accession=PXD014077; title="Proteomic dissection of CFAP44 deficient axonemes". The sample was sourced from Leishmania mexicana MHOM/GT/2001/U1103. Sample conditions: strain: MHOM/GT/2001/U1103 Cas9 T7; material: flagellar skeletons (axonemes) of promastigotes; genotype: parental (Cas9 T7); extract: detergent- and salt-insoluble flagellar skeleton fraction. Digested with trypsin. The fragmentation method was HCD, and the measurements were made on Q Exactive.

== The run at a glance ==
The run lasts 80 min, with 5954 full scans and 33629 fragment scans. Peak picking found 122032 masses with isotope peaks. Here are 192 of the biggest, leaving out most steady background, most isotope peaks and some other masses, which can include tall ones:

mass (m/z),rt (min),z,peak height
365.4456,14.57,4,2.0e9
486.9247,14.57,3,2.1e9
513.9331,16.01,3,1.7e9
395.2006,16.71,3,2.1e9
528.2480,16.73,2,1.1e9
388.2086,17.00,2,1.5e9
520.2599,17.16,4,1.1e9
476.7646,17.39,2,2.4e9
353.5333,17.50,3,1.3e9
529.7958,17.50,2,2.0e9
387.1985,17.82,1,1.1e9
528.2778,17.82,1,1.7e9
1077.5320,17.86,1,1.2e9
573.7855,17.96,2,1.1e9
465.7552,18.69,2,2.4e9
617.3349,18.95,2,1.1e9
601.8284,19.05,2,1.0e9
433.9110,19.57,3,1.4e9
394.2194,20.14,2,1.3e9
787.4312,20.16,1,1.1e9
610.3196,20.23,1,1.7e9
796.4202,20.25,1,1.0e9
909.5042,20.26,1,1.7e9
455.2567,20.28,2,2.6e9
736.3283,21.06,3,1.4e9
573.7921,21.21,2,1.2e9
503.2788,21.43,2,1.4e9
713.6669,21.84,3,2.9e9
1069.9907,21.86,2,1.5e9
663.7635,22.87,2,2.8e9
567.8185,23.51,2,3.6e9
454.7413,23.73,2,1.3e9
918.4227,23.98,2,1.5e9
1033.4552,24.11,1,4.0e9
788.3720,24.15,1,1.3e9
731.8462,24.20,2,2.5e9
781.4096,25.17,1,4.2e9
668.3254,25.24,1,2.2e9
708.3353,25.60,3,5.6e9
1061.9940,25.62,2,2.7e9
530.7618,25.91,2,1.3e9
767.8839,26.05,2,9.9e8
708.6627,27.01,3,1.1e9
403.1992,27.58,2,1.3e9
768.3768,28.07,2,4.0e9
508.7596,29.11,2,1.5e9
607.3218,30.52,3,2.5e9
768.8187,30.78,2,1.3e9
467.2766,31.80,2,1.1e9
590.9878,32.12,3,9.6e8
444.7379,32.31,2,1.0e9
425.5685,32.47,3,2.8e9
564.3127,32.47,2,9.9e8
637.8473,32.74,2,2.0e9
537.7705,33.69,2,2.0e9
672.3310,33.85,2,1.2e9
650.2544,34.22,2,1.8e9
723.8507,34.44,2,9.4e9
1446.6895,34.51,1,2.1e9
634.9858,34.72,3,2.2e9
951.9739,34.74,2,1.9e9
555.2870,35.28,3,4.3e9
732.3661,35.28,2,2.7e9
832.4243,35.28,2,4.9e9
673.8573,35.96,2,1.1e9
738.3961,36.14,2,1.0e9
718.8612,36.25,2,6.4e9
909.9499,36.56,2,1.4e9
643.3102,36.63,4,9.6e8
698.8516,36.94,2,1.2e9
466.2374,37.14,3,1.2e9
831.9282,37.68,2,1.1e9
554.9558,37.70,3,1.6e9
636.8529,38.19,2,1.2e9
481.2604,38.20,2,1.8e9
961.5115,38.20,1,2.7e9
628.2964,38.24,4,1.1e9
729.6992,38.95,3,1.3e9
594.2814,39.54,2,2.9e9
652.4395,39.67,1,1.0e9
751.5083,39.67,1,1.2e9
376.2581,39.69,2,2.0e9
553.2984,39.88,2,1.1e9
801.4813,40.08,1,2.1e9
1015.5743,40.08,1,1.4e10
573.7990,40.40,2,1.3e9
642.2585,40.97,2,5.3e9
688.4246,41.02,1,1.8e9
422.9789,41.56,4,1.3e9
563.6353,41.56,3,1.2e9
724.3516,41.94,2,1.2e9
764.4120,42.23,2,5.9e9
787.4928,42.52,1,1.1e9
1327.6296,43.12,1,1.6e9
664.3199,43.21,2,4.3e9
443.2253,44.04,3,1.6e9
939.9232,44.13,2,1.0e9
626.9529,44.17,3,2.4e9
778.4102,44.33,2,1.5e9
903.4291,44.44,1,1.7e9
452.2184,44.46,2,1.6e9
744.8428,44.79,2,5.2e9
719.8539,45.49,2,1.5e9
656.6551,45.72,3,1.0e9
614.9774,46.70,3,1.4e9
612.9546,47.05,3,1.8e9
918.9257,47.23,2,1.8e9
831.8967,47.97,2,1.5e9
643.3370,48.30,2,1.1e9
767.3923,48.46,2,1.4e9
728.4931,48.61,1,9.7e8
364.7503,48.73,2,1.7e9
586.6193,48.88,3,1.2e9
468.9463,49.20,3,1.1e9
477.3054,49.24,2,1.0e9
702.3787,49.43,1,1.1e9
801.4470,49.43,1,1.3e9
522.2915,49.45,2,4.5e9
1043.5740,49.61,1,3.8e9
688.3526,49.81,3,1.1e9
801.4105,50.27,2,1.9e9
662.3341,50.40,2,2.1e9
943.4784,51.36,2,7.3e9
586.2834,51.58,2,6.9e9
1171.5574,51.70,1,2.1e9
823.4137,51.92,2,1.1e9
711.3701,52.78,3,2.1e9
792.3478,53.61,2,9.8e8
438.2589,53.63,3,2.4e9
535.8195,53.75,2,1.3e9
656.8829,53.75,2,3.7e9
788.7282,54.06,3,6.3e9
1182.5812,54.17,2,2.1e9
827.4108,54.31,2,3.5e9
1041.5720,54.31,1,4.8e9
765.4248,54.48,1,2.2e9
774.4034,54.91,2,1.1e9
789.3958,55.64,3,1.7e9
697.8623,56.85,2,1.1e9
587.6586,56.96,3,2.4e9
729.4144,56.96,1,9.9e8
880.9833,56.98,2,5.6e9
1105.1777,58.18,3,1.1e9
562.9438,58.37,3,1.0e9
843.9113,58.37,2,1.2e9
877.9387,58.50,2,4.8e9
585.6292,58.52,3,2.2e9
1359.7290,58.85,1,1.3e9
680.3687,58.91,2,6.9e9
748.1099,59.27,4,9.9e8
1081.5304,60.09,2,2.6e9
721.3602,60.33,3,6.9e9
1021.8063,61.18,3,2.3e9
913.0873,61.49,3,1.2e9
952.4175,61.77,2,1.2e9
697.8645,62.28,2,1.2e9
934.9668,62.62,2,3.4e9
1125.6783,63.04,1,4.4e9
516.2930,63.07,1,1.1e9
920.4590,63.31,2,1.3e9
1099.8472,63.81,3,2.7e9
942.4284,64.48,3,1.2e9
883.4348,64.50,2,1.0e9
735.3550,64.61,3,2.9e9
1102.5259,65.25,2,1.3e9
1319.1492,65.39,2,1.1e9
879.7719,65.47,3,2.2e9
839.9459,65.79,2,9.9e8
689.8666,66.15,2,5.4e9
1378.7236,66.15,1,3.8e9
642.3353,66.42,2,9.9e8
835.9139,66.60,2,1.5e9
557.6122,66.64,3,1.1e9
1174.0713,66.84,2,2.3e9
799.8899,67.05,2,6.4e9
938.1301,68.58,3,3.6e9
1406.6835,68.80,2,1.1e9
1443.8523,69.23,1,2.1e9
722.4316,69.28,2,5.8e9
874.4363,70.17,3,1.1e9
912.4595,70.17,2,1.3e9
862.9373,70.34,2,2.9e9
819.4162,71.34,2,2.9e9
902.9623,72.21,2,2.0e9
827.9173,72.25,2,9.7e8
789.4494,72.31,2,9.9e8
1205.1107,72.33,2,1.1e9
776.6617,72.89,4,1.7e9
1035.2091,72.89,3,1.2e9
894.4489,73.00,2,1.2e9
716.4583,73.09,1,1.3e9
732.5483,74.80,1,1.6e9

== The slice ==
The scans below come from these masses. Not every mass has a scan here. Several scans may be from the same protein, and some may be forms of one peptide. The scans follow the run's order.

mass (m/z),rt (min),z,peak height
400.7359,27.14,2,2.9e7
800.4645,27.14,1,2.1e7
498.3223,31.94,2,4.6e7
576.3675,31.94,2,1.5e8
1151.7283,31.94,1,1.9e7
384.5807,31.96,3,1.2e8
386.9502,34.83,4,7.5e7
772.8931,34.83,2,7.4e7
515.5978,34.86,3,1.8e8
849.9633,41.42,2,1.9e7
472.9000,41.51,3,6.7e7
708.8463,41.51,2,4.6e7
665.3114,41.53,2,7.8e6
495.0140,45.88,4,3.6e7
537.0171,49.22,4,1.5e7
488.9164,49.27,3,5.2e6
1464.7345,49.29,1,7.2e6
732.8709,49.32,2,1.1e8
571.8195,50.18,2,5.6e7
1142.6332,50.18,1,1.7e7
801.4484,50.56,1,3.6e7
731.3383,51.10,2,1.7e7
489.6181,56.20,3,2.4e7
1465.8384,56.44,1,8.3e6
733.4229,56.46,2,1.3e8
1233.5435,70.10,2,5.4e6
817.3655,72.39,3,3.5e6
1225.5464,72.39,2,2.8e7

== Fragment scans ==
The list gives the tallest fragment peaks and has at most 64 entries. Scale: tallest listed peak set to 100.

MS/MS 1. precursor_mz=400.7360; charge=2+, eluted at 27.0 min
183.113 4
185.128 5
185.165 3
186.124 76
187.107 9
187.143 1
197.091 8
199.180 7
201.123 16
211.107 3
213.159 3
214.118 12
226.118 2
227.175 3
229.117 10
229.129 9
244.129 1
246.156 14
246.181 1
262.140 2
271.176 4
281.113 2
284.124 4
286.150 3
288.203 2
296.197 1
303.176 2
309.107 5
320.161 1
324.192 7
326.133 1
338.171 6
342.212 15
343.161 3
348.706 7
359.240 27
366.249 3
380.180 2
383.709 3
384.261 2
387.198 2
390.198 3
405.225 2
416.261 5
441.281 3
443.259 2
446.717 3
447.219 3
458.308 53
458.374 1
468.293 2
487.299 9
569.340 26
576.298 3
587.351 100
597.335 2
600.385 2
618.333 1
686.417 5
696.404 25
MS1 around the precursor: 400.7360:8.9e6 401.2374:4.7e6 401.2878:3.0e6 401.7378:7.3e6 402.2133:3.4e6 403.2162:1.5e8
Peptide call: NVEVLAR
Est. probability: 0.99
Source protein: Putative 60S ribosomal protein L21 (LMXM_16_0460, E9AQK4)
Peak assignments: y2+ 246.156, y3+ 359.240, y4+ 458.308, y5+ 587.351, y6+ 686.417, b2+ 214.118, b3+ 343.161, y2-NH3+ 229.129, y3-NH3+ 342.212, y4-NH3+ 441.281, y5-H2O+ 569.340, b2-NH3+ 197.091, b3-NH3+ 326.133, a2+ 186.124, int LA 185.128, int VL-CO 185.165, int VE-CO 201.123, int VE-H2O 211.107, int VL 213.159, int VE 229.117

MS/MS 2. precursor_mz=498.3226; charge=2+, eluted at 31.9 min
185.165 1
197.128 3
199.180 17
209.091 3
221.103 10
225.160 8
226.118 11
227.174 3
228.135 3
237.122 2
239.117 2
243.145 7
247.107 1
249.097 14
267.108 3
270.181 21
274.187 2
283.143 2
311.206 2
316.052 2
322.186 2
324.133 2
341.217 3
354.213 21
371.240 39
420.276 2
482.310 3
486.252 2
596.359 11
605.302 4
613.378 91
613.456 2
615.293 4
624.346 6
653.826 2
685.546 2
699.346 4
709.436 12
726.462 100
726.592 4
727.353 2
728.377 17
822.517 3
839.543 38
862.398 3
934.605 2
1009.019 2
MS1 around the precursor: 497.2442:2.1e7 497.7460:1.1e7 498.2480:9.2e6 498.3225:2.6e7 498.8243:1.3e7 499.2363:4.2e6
Peptide call: GVIINKPVR
Est. probability: 0.99
Source protein: Putative 60S ribosomal protein L21 (LMXM_16_0460, E9AQK4)
Peak assignments: y2+ 274.187, y3+ 371.240, y5+ 613.378, y6+ 726.462, y7+ 839.543, y7++ 420.276, b3+ 270.181, y3-NH3+ 354.213, y4-NH3+ 482.310, y6-NH3+ 709.436, y7-NH3+ 822.517, int PV 197.128, int II-CO 199.180, int II 227.174, int IN 228.135, int NK 243.145, int IIN 341.217

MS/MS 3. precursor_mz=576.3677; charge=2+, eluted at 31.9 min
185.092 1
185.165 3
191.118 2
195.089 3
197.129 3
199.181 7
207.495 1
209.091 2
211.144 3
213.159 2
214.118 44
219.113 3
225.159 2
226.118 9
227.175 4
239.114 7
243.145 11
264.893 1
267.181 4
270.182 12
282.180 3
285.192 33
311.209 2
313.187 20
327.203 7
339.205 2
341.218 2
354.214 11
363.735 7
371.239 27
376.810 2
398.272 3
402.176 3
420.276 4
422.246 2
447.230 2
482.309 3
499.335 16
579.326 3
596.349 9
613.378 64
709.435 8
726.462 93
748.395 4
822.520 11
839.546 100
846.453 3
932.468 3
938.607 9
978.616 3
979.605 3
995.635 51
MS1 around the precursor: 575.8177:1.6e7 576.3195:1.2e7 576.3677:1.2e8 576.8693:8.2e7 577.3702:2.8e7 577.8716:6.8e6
Against scan 2, this peptide measures about 156.09 Da heavier. The two peak together, so the shorter may have broken off the longer in the ion source. Recurring here: scan 2's y3+, y5+, y6+, y7+ and y7++.
Peptide call: GVGVIINKPVR
Est. probability: 0.99
Source protein: Putative 60S ribosomal protein L21 (LMXM_16_0460, E9AQK4)
Peak assignments: y3+ 371.239, y4+ 499.335, y5+ 613.378, y6+ 726.462, y6++ 363.735, y7+ 839.546, y7++ 420.276, y8+ 938.607, y9+ 995.635, b3+ 214.118, b4+ 313.187, y3-NH3+ 354.214, y4-NH3+ 482.309, y5-NH3+ 596.349, y6-NH3+ 709.435, y7-NH3+ 822.520, y9-NH3+ 978.616, a4+ 285.192, int VI-CO 185.165, int PV 197.129, int II-CO 199.181, int VI 213.159, int II 227.175, int NK 243.145, int GVI 270.182, int IIN 341.218

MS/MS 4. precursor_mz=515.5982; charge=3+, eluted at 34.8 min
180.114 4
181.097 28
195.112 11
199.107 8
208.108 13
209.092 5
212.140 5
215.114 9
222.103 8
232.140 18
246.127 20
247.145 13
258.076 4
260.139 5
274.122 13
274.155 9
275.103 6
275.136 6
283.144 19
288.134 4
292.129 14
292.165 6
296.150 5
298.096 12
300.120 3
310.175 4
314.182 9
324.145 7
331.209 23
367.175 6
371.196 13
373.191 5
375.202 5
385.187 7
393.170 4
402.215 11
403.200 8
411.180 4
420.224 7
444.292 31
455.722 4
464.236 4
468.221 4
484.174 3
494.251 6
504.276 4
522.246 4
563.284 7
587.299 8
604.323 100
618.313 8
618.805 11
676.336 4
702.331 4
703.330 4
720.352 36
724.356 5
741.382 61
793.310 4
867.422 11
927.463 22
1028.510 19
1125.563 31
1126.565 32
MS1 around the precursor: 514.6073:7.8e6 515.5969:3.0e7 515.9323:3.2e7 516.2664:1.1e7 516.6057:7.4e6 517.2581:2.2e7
Peptide call: KYQPTWHC[+57.0215]IVGR
Est. probability: 0.99
Source protein: Dynein light chain (LMXM_31_0230, E9B2E4)
Peak assignments: y2+ 232.140, y3+ 331.209, y4+ 444.292, y5+ 604.323, y6+ 741.382, y6++ 371.196, y7+ 927.463, y7++ 464.236, y8+ 1028.510, y9+ 1125.563, y9++ 563.284, b2+ 292.165, b3+ 420.224, y2-NH3+ 215.114, y3-NH3+ 314.182, y5-NH3+ 587.299, y6-NH3+ 724.356, y7-NH3++ 455.722, y10-NH3++ 618.805, b2-H2O+ 274.155, b2-NH3+ 275.136, b3-H2O+ 402.215, b3-NH3+ 403.200, int PT-H2O 181.097, int PT 199.107, int C[+57.0215]I-CO 246.127, int TW-CO 260.139, int C[+57.0215]I 274.122, int TW 288.134, int YQ 292.129, int WH-CO 296.150, int HC[+57.0215] 298.096, int WH 324.145, int PTW-H2O 367.175, int C[+57.0215]IV 373.191, int PTW 385.187, int HC[+57.0215]I 411.180, int WHC[+57.0215] 484.174, int PTWH 522.246, y9+ isotope 1126.565

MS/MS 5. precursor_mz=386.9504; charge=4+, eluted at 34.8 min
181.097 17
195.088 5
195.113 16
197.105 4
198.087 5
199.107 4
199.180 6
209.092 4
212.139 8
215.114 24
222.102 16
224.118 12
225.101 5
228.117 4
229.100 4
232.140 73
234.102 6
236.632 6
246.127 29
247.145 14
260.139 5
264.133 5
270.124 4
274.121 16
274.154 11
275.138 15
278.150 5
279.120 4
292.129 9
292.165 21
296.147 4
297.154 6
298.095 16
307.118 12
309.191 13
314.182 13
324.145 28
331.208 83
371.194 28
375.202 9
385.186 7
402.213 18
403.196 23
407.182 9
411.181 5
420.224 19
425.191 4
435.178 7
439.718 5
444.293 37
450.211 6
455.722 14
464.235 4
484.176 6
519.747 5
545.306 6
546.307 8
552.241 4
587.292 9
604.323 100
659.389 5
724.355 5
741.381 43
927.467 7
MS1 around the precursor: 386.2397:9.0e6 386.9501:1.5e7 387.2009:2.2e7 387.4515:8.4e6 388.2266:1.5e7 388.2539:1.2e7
Same neutral mass as scan 4, at another charge and at about the same time. Shared peaks include that scan's y2+, y3+, y4+, y5+, y6+, y6++, y7+ and y7++.
Peptide call: KYQPTWHC[+57.0215]IVGR
Est. probability: 0.99
Source protein: Dynein light chain (LMXM_31_0230, E9B2E4)
Peak assignments: y2+ 232.140, y3+ 331.208, y4+ 444.293, y5+ 604.323, y6+ 741.381, y6++ 371.194, y7+ 927.467, y7++ 464.235, b2+ 292.165, b3+ 420.224, y2-NH3+ 215.114, y3-NH3+ 314.182, y5-NH3+ 587.292, y6-NH3+ 724.355, y7-NH3++ 455.722, b2-H2O+ 274.154, b2-NH3+ 275.138, b3-H2O+ 402.213, b3-NH3+ 403.196, int PT-H2O 181.097, int PT 199.107, int C[+57.0215]I-CO 246.127, int YQ-CO 264.133, int C[+57.0215]I 274.121, int YQ 292.129, int HC[+57.0215] 298.095, int WH 324.145, int PTW 385.186, int TWH-H2O 407.182, int HC[+57.0215]I 411.181, int TWH 425.191, int WHC[+57.0215] 484.176

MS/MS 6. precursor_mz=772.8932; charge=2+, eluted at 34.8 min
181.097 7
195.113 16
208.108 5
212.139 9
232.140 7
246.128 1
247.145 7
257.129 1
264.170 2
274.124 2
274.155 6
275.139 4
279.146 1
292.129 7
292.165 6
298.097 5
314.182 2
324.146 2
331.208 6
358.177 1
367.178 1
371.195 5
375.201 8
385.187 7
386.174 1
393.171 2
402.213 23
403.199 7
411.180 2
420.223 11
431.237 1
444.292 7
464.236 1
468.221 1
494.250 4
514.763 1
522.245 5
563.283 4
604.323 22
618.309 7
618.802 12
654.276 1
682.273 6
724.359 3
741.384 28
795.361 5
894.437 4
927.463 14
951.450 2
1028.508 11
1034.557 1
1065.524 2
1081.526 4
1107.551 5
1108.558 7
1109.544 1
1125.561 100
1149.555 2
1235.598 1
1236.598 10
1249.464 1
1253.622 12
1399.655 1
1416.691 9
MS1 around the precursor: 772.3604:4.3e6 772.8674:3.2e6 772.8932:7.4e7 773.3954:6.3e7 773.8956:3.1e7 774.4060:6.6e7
Same neutral mass as scan 5, at another charge and at about the same time. The peaks in common include scan 5's y2+, y3+, y4+, y5+, y6+, y6++, y7+ and y7++.
Peptide call: KYQPTWHC[+57.0215]IVGR
Est. probability: 0.99
Source protein: Dynein light chain (LMXM_31_0230, E9B2E4)
Peak assignments: y2+ 232.140, y3+ 331.208, y4+ 444.292, y5+ 604.323, y6+ 741.384, y6++ 371.195, y7+ 927.463, y7++ 464.236, y8+ 1028.508, y8++ 514.763, y9+ 1125.561, y9++ 563.283, y10+ 1253.622, y11+ 1416.691, b2+ 292.165, b3+ 420.223, y3-NH3+ 314.182, y6-NH3+ 724.359, y9-H2O+ 1107.551, y10-H2O+ 1235.598, y10-NH3+ 1236.598, y10-H2O++ 618.309, y10-NH3++ 618.802, y11-NH3+ 1399.655, b2-H2O+ 274.155, b2-NH3+ 275.139, b3-H2O+ 402.213, b3-NH3+ 403.199, a2+ 264.170, int C[+57.0215]I-CO 246.128, int C[+57.0215]I 274.124, int YQ 292.129, int HC[+57.0215] 298.097, int WH 324.146, int PTW-H2O 367.178, int PTW 385.187, int HC[+57.0215]I 411.180, int PTWH 522.245, int PTWHC[+57.0215] 682.273, int PTWHC[+57.0215]I 795.361

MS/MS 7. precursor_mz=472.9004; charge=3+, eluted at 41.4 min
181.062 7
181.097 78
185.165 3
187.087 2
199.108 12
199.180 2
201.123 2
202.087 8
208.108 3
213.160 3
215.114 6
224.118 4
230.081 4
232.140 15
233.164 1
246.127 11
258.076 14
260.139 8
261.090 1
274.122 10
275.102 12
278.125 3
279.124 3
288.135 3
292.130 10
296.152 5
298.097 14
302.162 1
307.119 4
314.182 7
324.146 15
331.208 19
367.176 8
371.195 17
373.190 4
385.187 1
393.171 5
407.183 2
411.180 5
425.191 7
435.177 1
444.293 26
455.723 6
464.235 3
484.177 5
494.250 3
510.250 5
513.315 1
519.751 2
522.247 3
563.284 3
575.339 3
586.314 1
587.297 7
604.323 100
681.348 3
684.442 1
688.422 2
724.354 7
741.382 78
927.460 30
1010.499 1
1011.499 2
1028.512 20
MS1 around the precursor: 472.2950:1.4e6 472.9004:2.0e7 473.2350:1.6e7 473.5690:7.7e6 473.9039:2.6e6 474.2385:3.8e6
Relative to scan 6, the neutral mass is about 128.09 Da lighter. Recurring here: scan 6's y4+, y5+, y6+, y6++, y7+, y7++, y8+ and y9++. Shifted by that mass: that scan's b3+ to 292.130 (b2+ here).
Peptide call: YQPTWHC[+57.0215]IVGR
Est. probability: 0.99
Source protein: Dynein light chain (LMXM_31_0230, E9B2E4)
Peak assignments: y2+ 232.140, y3+ 331.208, y4+ 444.293, y5+ 604.323, y6+ 741.382, y6++ 371.195, y7+ 927.460, y7++ 464.235, y8+ 1028.512, y9++ 563.284, b2+ 292.130, b6++ 407.183, y2-NH3+ 215.114, y3-NH3+ 314.182, y5-NH3+ 587.297, y6-NH3+ 724.354, y7-NH3++ 455.723, y8-H2O+ 1010.499, b2-NH3+ 275.102, int PT-H2O 181.097, int IV-CO 185.165, int PT 199.108, int IV 213.160, int C[+57.0215]I-CO 246.127, int TW-CO 260.139, int C[+57.0215]I 274.122, int TW 288.135, int WH-CO 296.152, int HC[+57.0215] 298.097, int WH 324.146, int PTW-H2O 367.176, int C[+57.0215]IV 373.190, int PTW 385.187, int HC[+57.0215]I 411.180, int TWH 425.191, int WHC[+57.0215] 484.177, int HC[+57.0215]IV 510.250, int PTWH 522.247

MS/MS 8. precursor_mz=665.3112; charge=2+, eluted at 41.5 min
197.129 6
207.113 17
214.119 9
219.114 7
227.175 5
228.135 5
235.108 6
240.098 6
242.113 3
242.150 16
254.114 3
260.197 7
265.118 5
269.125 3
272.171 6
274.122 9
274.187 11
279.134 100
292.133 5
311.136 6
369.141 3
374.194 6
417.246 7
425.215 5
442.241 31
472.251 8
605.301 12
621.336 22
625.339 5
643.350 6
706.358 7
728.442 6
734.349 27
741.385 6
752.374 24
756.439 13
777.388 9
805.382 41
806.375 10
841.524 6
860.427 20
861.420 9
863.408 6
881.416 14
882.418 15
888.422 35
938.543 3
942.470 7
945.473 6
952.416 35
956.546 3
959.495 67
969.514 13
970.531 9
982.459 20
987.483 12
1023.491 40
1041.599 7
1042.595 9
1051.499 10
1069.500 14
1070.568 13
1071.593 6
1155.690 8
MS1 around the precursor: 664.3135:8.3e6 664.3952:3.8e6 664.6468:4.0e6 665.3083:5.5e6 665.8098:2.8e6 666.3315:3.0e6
Peptide call: RVADYEAM[+15.9949]VPY
Est. probability: 0.99
Source protein: Putative 60S ribosomal protein L21 (LMXM_16_0460, E9AQK4)
Peak assignments: y2+ 279.134, b4+ 442.241, b5+ 605.301, b6+ 734.349, b7+ 805.382, b8+ 952.416, b9+ 1051.499, b4-NH3+ 425.215, b8-CH4SO+ 888.422, b9-CH4SO+ 987.483, a7+ 777.388, a9+ 1023.491
Likely also present: TGTSTEMGFIER (2+, m/z 664.81): y3+ 417.246, y5+ 621.336, y6+ 752.374, y7+ 881.416, y9+ 1069.500

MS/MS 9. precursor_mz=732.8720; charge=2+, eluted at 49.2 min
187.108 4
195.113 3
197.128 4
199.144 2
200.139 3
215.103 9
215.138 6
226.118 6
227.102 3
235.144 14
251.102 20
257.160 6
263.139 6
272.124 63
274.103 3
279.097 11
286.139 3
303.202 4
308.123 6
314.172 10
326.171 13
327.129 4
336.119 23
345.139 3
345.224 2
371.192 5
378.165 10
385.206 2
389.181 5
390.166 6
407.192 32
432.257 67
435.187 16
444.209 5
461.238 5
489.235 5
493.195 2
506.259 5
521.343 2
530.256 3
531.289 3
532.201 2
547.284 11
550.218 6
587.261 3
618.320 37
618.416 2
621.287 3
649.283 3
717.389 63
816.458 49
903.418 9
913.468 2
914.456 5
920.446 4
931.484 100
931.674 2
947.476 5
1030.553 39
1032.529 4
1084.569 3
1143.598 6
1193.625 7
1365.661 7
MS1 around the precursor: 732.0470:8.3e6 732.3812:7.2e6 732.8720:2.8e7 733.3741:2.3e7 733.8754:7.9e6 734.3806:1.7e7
Peptide call: VGDYVDVVADSAVR
Est. probability: 0.99
Source protein: Putative 60S ribosomal protein L21 (LMXM_16_0460, E9AQK4)
Peak assignments: y3+ 345.224, y4+ 432.257, y5+ 547.284, y6+ 618.320, y7+ 717.389, y8+ 816.458, y9+ 931.484, y10+ 1030.553, y11+ 1193.625, y13+ 1365.661, b3+ 272.124, b4+ 435.187, b6+ 649.283, y2-NH3+ 257.160, y5-NH3+ 530.256, y9-H2O+ 913.468, y9-NH3+ 914.456, a4+ 407.192, a6+ 621.287, int VD-CO 187.108, int VV 199.144, int VD 215.103, int YV-CO 235.144, int DY-CO 251.102, int YV 263.139, int ADS 274.103, int DY 279.097, int VAD 286.139, int VDV 314.172, int GDY 336.119, int ADSA 345.139, int DYV 378.165, int DVVA 385.206, int DYVD 493.195

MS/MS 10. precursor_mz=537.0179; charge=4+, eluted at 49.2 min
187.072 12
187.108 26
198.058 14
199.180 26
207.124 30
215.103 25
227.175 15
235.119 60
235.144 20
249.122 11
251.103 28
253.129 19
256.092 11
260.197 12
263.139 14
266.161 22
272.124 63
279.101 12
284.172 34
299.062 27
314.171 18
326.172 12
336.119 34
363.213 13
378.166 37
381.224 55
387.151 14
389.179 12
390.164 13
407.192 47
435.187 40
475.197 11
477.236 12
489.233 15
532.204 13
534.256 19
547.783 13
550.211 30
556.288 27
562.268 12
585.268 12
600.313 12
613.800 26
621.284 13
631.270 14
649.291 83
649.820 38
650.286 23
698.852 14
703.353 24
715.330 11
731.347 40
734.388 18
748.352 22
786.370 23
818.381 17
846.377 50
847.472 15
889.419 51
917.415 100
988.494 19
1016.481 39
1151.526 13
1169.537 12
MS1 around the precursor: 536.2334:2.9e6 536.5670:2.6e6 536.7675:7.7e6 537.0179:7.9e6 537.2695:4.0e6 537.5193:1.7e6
Peptide call: VGDYVDVVADSAVREGMPHK selected as M+1
Est. probability: 0.90
Source protein: Putative 60S ribosomal protein L21 (LMXM_16_0460, E9AQK4)
Peak assignments: y2+ 284.172, y3+ 381.224, y10++ 556.288, y11++ 613.800, y13++ 698.852, b3+ 272.124, b4+ 435.187, b5+ 534.256, b7+ 748.352, y2-H2O+ 266.161, y3-H2O+ 363.213, b6-H2O+ 631.270, a4+ 407.192, int VDV 314.171, int GDY 336.119, int DYV 378.166, int YVDV 477.236

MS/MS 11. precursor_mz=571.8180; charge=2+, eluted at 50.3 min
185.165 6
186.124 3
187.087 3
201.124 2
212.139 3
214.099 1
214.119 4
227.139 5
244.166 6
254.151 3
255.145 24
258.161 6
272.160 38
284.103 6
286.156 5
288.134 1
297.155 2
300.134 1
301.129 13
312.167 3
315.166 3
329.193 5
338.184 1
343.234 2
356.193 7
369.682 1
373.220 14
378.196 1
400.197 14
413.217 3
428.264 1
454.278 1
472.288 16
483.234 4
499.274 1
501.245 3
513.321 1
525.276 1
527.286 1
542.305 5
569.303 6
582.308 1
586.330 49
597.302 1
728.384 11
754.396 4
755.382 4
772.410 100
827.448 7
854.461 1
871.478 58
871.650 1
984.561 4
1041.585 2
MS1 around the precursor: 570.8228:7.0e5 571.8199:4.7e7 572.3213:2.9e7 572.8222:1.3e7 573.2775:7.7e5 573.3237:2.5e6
Peptide call: TGIVWNVTPR
Est. probability: 0.99
Source protein: Putative 60S ribosomal protein L21 (LMXM_16_0460, E9AQK4)
Peak assignments: y3+ 373.220, y4+ 472.288, y5+ 586.330, y6+ 772.410, y8+ 984.561, y9+ 1041.585, b3+ 272.160, y2-NH3+ 255.145, y3-NH3+ 356.193, y4-H2O+ 454.278, y5-NH3+ 569.303, y6-H2O+ 754.396, y6-NH3+ 755.382, y6-NH3++ 378.196, b3-H2O+ 254.151, a3+ 244.166, int NV-CO 186.124, int VT 201.124, int NV 214.119, int VW-CO 258.161, int VW 286.156, int NVT-H2O 297.155, int WN 301.129, int NVT 315.166, int VWN 400.197, int WNVT 501.245

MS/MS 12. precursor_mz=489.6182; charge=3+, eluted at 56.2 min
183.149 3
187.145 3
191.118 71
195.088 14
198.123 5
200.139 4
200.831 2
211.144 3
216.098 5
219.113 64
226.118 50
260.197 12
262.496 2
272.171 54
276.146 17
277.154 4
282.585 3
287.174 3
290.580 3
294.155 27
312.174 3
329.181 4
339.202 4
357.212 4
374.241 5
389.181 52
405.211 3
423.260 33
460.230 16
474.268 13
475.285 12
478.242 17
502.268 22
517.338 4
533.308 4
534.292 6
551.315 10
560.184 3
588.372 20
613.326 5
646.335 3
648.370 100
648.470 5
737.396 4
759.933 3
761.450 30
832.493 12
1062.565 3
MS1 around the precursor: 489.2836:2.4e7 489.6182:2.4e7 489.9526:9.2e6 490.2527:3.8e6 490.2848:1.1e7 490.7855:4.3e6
Peptide call: HGVPSVSTILTNIK selected as M+1
Est. probability: 0.99
Source protein: Putative 60S ribosomal protein L21 (LMXM_16_0460, E9AQK4)
Peak assignments: y2+ 260.197, y3+ 374.241, y4+ 475.285, y5+ 588.372, b2+ 195.088, b3+ 294.155, b5+ 478.242, y3-NH3+ 357.212, b3-H2O+ 276.146, b5-H2O+ 460.230, b7-H2O+ 646.335

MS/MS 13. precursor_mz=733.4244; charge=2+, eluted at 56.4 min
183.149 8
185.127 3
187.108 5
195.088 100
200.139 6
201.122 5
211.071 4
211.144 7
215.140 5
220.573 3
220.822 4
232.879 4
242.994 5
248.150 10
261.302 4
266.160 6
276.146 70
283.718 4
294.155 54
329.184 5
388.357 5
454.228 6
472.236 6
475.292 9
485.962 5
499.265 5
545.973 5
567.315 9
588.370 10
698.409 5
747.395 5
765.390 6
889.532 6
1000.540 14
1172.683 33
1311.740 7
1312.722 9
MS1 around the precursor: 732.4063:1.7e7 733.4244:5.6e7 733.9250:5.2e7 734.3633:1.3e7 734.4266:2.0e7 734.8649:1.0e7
Peptide call: HGVPSVSTILTNIK
Est. probability: 0.90
Source protein: Putative 60S ribosomal protein L21 (LMXM_16_0460, E9AQK4)
Peak assignments: y4+ 475.292, y5+ 588.370, y8+ 889.532, y11+ 1172.683, b2+ 195.088, b3+ 294.155, b8+ 765.390, y13-NH3+ 1311.740, b3-H2O+ 276.146, a3+ 266.160, int SV 187.108, int TI 215.140, int LTN 329.184, int PSVST 472.236

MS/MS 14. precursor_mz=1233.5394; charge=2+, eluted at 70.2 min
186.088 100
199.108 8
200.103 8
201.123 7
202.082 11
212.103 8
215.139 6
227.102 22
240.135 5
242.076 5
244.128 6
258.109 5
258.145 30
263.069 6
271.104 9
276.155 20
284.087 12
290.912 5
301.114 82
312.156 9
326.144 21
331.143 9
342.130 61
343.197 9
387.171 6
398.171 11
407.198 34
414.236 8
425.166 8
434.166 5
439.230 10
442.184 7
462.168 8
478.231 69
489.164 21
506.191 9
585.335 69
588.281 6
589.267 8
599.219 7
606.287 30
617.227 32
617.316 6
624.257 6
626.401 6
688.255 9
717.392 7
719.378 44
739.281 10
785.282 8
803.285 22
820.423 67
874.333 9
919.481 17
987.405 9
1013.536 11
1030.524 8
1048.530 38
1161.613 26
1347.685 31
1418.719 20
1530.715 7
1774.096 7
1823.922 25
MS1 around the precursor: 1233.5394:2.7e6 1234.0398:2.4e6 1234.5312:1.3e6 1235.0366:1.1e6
Peptide call: NADMPEDM[+15.9949]QADAIEVTLQAMEK
Est. probability: 0.85
Not ruled out: NADM[+15.9949]PEDMQADAIEVTLQAMEK, probability 0.05
Same sequence; the site is what is uncertain.
Source protein: Dynein light chain (LMXM_31_0230, E9B2E4)
Peak assignments under the best match: y2+ 276.155, y3+ 407.198, y4+ 478.231, y5+ 606.287, y6+ 719.378, y7+ 820.423, y8+ 919.481, y9+ 1048.530, y10+ 1161.613, y12+ 1347.685, y13+ 1418.719, b2+ 186.088, b3+ 301.114, y2-H2O+ 258.145, y5-H2O+ 588.281, y5-NH3+ 589.267, y9-H2O+ 1030.524, b3-NH3+ 284.087, int PE-CO 199.108, int QA 200.103, int VT 201.123, int TL 215.139, int PE 227.102, int ADA 258.109, int DM[+15.9949] 263.069, int QAM 331.143, int PED 342.130, int TLQ 343.197, int TLQA 414.236, int DM[+15.9949]QA 462.168, int PEDM[+15.9949] 489.164, int PEDM[+15.9949]Q 617.227

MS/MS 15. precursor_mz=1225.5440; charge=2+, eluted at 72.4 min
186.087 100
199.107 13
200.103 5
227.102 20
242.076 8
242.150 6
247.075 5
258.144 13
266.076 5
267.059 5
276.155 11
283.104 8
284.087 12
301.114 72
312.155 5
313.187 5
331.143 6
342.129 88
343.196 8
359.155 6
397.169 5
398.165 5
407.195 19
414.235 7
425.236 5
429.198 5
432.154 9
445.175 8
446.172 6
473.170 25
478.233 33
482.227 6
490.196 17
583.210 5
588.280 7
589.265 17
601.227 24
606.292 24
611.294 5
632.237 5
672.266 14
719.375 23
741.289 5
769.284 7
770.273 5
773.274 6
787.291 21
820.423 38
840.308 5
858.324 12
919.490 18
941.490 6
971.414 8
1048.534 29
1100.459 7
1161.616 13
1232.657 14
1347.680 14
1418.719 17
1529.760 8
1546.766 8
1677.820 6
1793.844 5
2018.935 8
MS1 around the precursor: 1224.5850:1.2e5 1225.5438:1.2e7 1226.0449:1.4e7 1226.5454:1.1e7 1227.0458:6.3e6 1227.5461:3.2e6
Against scan 14, this peptide measures about 15.99 Da lighter. Shared peaks include that scan's y5+, y6+, y7+, y8+, y9+, y10+, y12+ and y13+.
Peptide call: NADMPEDMQADAIEVTLQAMEK
Est. probability: 0.99
Source protein: Dynein light chain (LMXM_31_0230, E9B2E4)
Peak assignments: y2+ 276.155, y3+ 407.195, y4+ 478.233, y5+ 606.292, y6+ 719.375, y7+ 820.423, y8+ 919.490, y9+ 1048.534, y10+ 1161.616, y11+ 1232.657, y12+ 1347.680, y13+ 1418.719, y14+ 1546.766, y15+ 1677.820, y18+ 2018.935, b2+ 186.087, b3+ 301.114, b4+ 432.154, b7+ 773.274, y2-H2O+ 258.144, y5-H2O+ 588.280, y5-NH3+ 589.265, y14-NH3+ 1529.760, b3-H2O+ 283.104, b3-NH3+ 284.087, int PE-CO 199.107, int QA 200.103, int PE 227.102, int LQ 242.150, int DM 247.075, int LQA 313.187, int MQA 331.143, int PED 342.129, int TLQ 343.196, int TLQA 414.235, int DAIE 429.198, int DMQA 446.172, int DMPE 473.170, int PEDMQ 601.227, int PEDMQA 672.266

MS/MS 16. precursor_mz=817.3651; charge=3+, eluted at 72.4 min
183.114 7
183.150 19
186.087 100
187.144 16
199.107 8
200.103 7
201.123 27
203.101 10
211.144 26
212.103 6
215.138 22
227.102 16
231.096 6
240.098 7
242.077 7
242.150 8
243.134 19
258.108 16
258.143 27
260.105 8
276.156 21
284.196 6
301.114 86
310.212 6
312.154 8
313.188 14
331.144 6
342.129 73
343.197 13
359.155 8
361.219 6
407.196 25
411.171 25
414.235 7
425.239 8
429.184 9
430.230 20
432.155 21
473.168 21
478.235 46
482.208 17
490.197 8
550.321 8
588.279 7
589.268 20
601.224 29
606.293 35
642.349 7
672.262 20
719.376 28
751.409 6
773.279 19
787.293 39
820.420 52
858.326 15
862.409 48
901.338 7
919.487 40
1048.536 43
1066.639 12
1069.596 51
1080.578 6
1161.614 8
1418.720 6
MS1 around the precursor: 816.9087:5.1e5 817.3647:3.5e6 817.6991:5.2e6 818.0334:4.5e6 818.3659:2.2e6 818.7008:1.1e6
Same neutral mass as scan 15, in a different charge state and at about the same time. The peaks in common include scan 15's y4+, y5+, y6+, y7+, y8+, y9+, y10+ and y13+.
Peptide call: NADMPEDMQADAIEVTLQAMEK
Est. probability: 0.99
Source protein: Dynein light chain (LMXM_31_0230, E9B2E4)
Peak assignments: y2+ 276.156, y3+ 407.196, y4+ 478.235, y5+ 606.293, y6+ 719.376, y7+ 820.420, y8+ 919.487, y9+ 1048.536, y10+ 1161.614, y13+ 1418.720, b2+ 186.087, b3+ 301.114, b4+ 432.155, b7+ 773.279, y2-H2O+ 258.143, y5-H2O+ 588.279, y5-NH3+ 589.268, int VT-H2O 183.114, int TL-CO 187.144, int PE-CO 199.107, int QA 200.103, int VT 201.123, int TL 215.138, int PE 227.102, int LQ 242.150, int IE 243.134, int ADA 258.108, int MQ 260.105, int LQA 313.188, int MQA 331.144, int PED 342.129, int TLQ 343.197, int TLQA 414.235, int DMPE 473.168, int PEDMQA 672.262

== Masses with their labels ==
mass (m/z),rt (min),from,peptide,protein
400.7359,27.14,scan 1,NVEVLAR,Putative 60S ribosomal protein L21 (E9AQK4)
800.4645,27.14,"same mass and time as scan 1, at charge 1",NVEVLAR,Putative 60S ribosomal protein L21 (E9AQK4)
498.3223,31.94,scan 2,GVIINKPVR,Putative 60S ribosomal protein L21 (E9AQK4)
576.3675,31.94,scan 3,GVGVIINKPVR,Putative 60S ribosomal protein L21 (E9AQK4)
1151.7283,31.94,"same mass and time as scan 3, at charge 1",GVGVIINKPVR,Putative 60S ribosomal protein L21 (E9AQK4)
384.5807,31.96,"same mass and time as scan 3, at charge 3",GVGVIINKPVR,Putative 60S ribosomal protein L21 (E9AQK4)
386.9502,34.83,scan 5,KYQPTWHC[+57.0215]IVGR,Dynein light chain (E9B2E4)
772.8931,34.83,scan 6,KYQPTWHC[+57.0215]IVGR,Dynein light chain (E9B2E4)
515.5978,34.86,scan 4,KYQPTWHC[+57.0215]IVGR,Dynein light chain (E9B2E4)
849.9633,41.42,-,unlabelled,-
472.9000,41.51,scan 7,YQPTWHC[+57.0215]IVGR,Dynein light chain (E9B2E4)
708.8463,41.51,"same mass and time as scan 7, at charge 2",YQPTWHC[+57.0215]IVGR,Dynein light chain (E9B2E4)
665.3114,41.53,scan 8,RVADYEAM[+15.9949]VPY,Putative 60S ribosomal protein L21 (E9AQK4)
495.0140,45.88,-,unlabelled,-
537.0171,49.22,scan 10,VGDYVDVVADSAVREGMPHK selected as M+1,Putative 60S ribosomal protein L21 (E9AQK4)
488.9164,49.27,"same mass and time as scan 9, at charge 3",VGDYVDVVADSAVR,Putative 60S ribosomal protein L21 (E9AQK4)
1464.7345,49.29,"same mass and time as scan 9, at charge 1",VGDYVDVVADSAVR,Putative 60S ribosomal protein L21 (E9AQK4)
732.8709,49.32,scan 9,VGDYVDVVADSAVR,Putative 60S ribosomal protein L21 (E9AQK4)
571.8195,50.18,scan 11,TGIVWNVTPR,Putative 60S ribosomal protein L21 (E9AQK4)
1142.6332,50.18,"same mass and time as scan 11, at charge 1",TGIVWNVTPR,Putative 60S ribosomal protein L21 (E9AQK4)
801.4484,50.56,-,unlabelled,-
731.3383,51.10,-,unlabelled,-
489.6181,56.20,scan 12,HGVPSVSTILTNIK selected as M+1,Putative 60S ribosomal protein L21 (E9AQK4)
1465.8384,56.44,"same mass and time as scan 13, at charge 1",HGVPSVSTILTNIK,Putative 60S ribosomal protein L21 (E9AQK4)
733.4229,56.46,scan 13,HGVPSVSTILTNIK,Putative 60S ribosomal protein L21 (E9AQK4)
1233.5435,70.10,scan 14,NADMPEDM[+15.9949]QADAIEVTLQAMEK (site uncertain),Dynein light chain (E9B2E4)
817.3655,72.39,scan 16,NADMPEDMQADAIEVTLQAMEK,Dynein light chain (E9B2E4)
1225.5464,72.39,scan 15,NADMPEDMQADAIEVTLQAMEK,Dynein light chain (E9B2E4)

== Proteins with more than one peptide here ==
- Scans 1, 2, 3, 8, 9, 10, 11, 12 and 13: 8 peptides of Putative 60S ribosomal protein L21 (LMXM_16_0460, E9AQK4). These scans cover residues 22-55, 61-81 and 142-159 of its 159 residues.
- Scans 4, 5, 6, 7, 14, 15 and 16: 3 peptides of Dynein light chain (LMXM_31_0230, E9B2E4). These scans cover residues 12-33 and 51-62 of its 91 residues.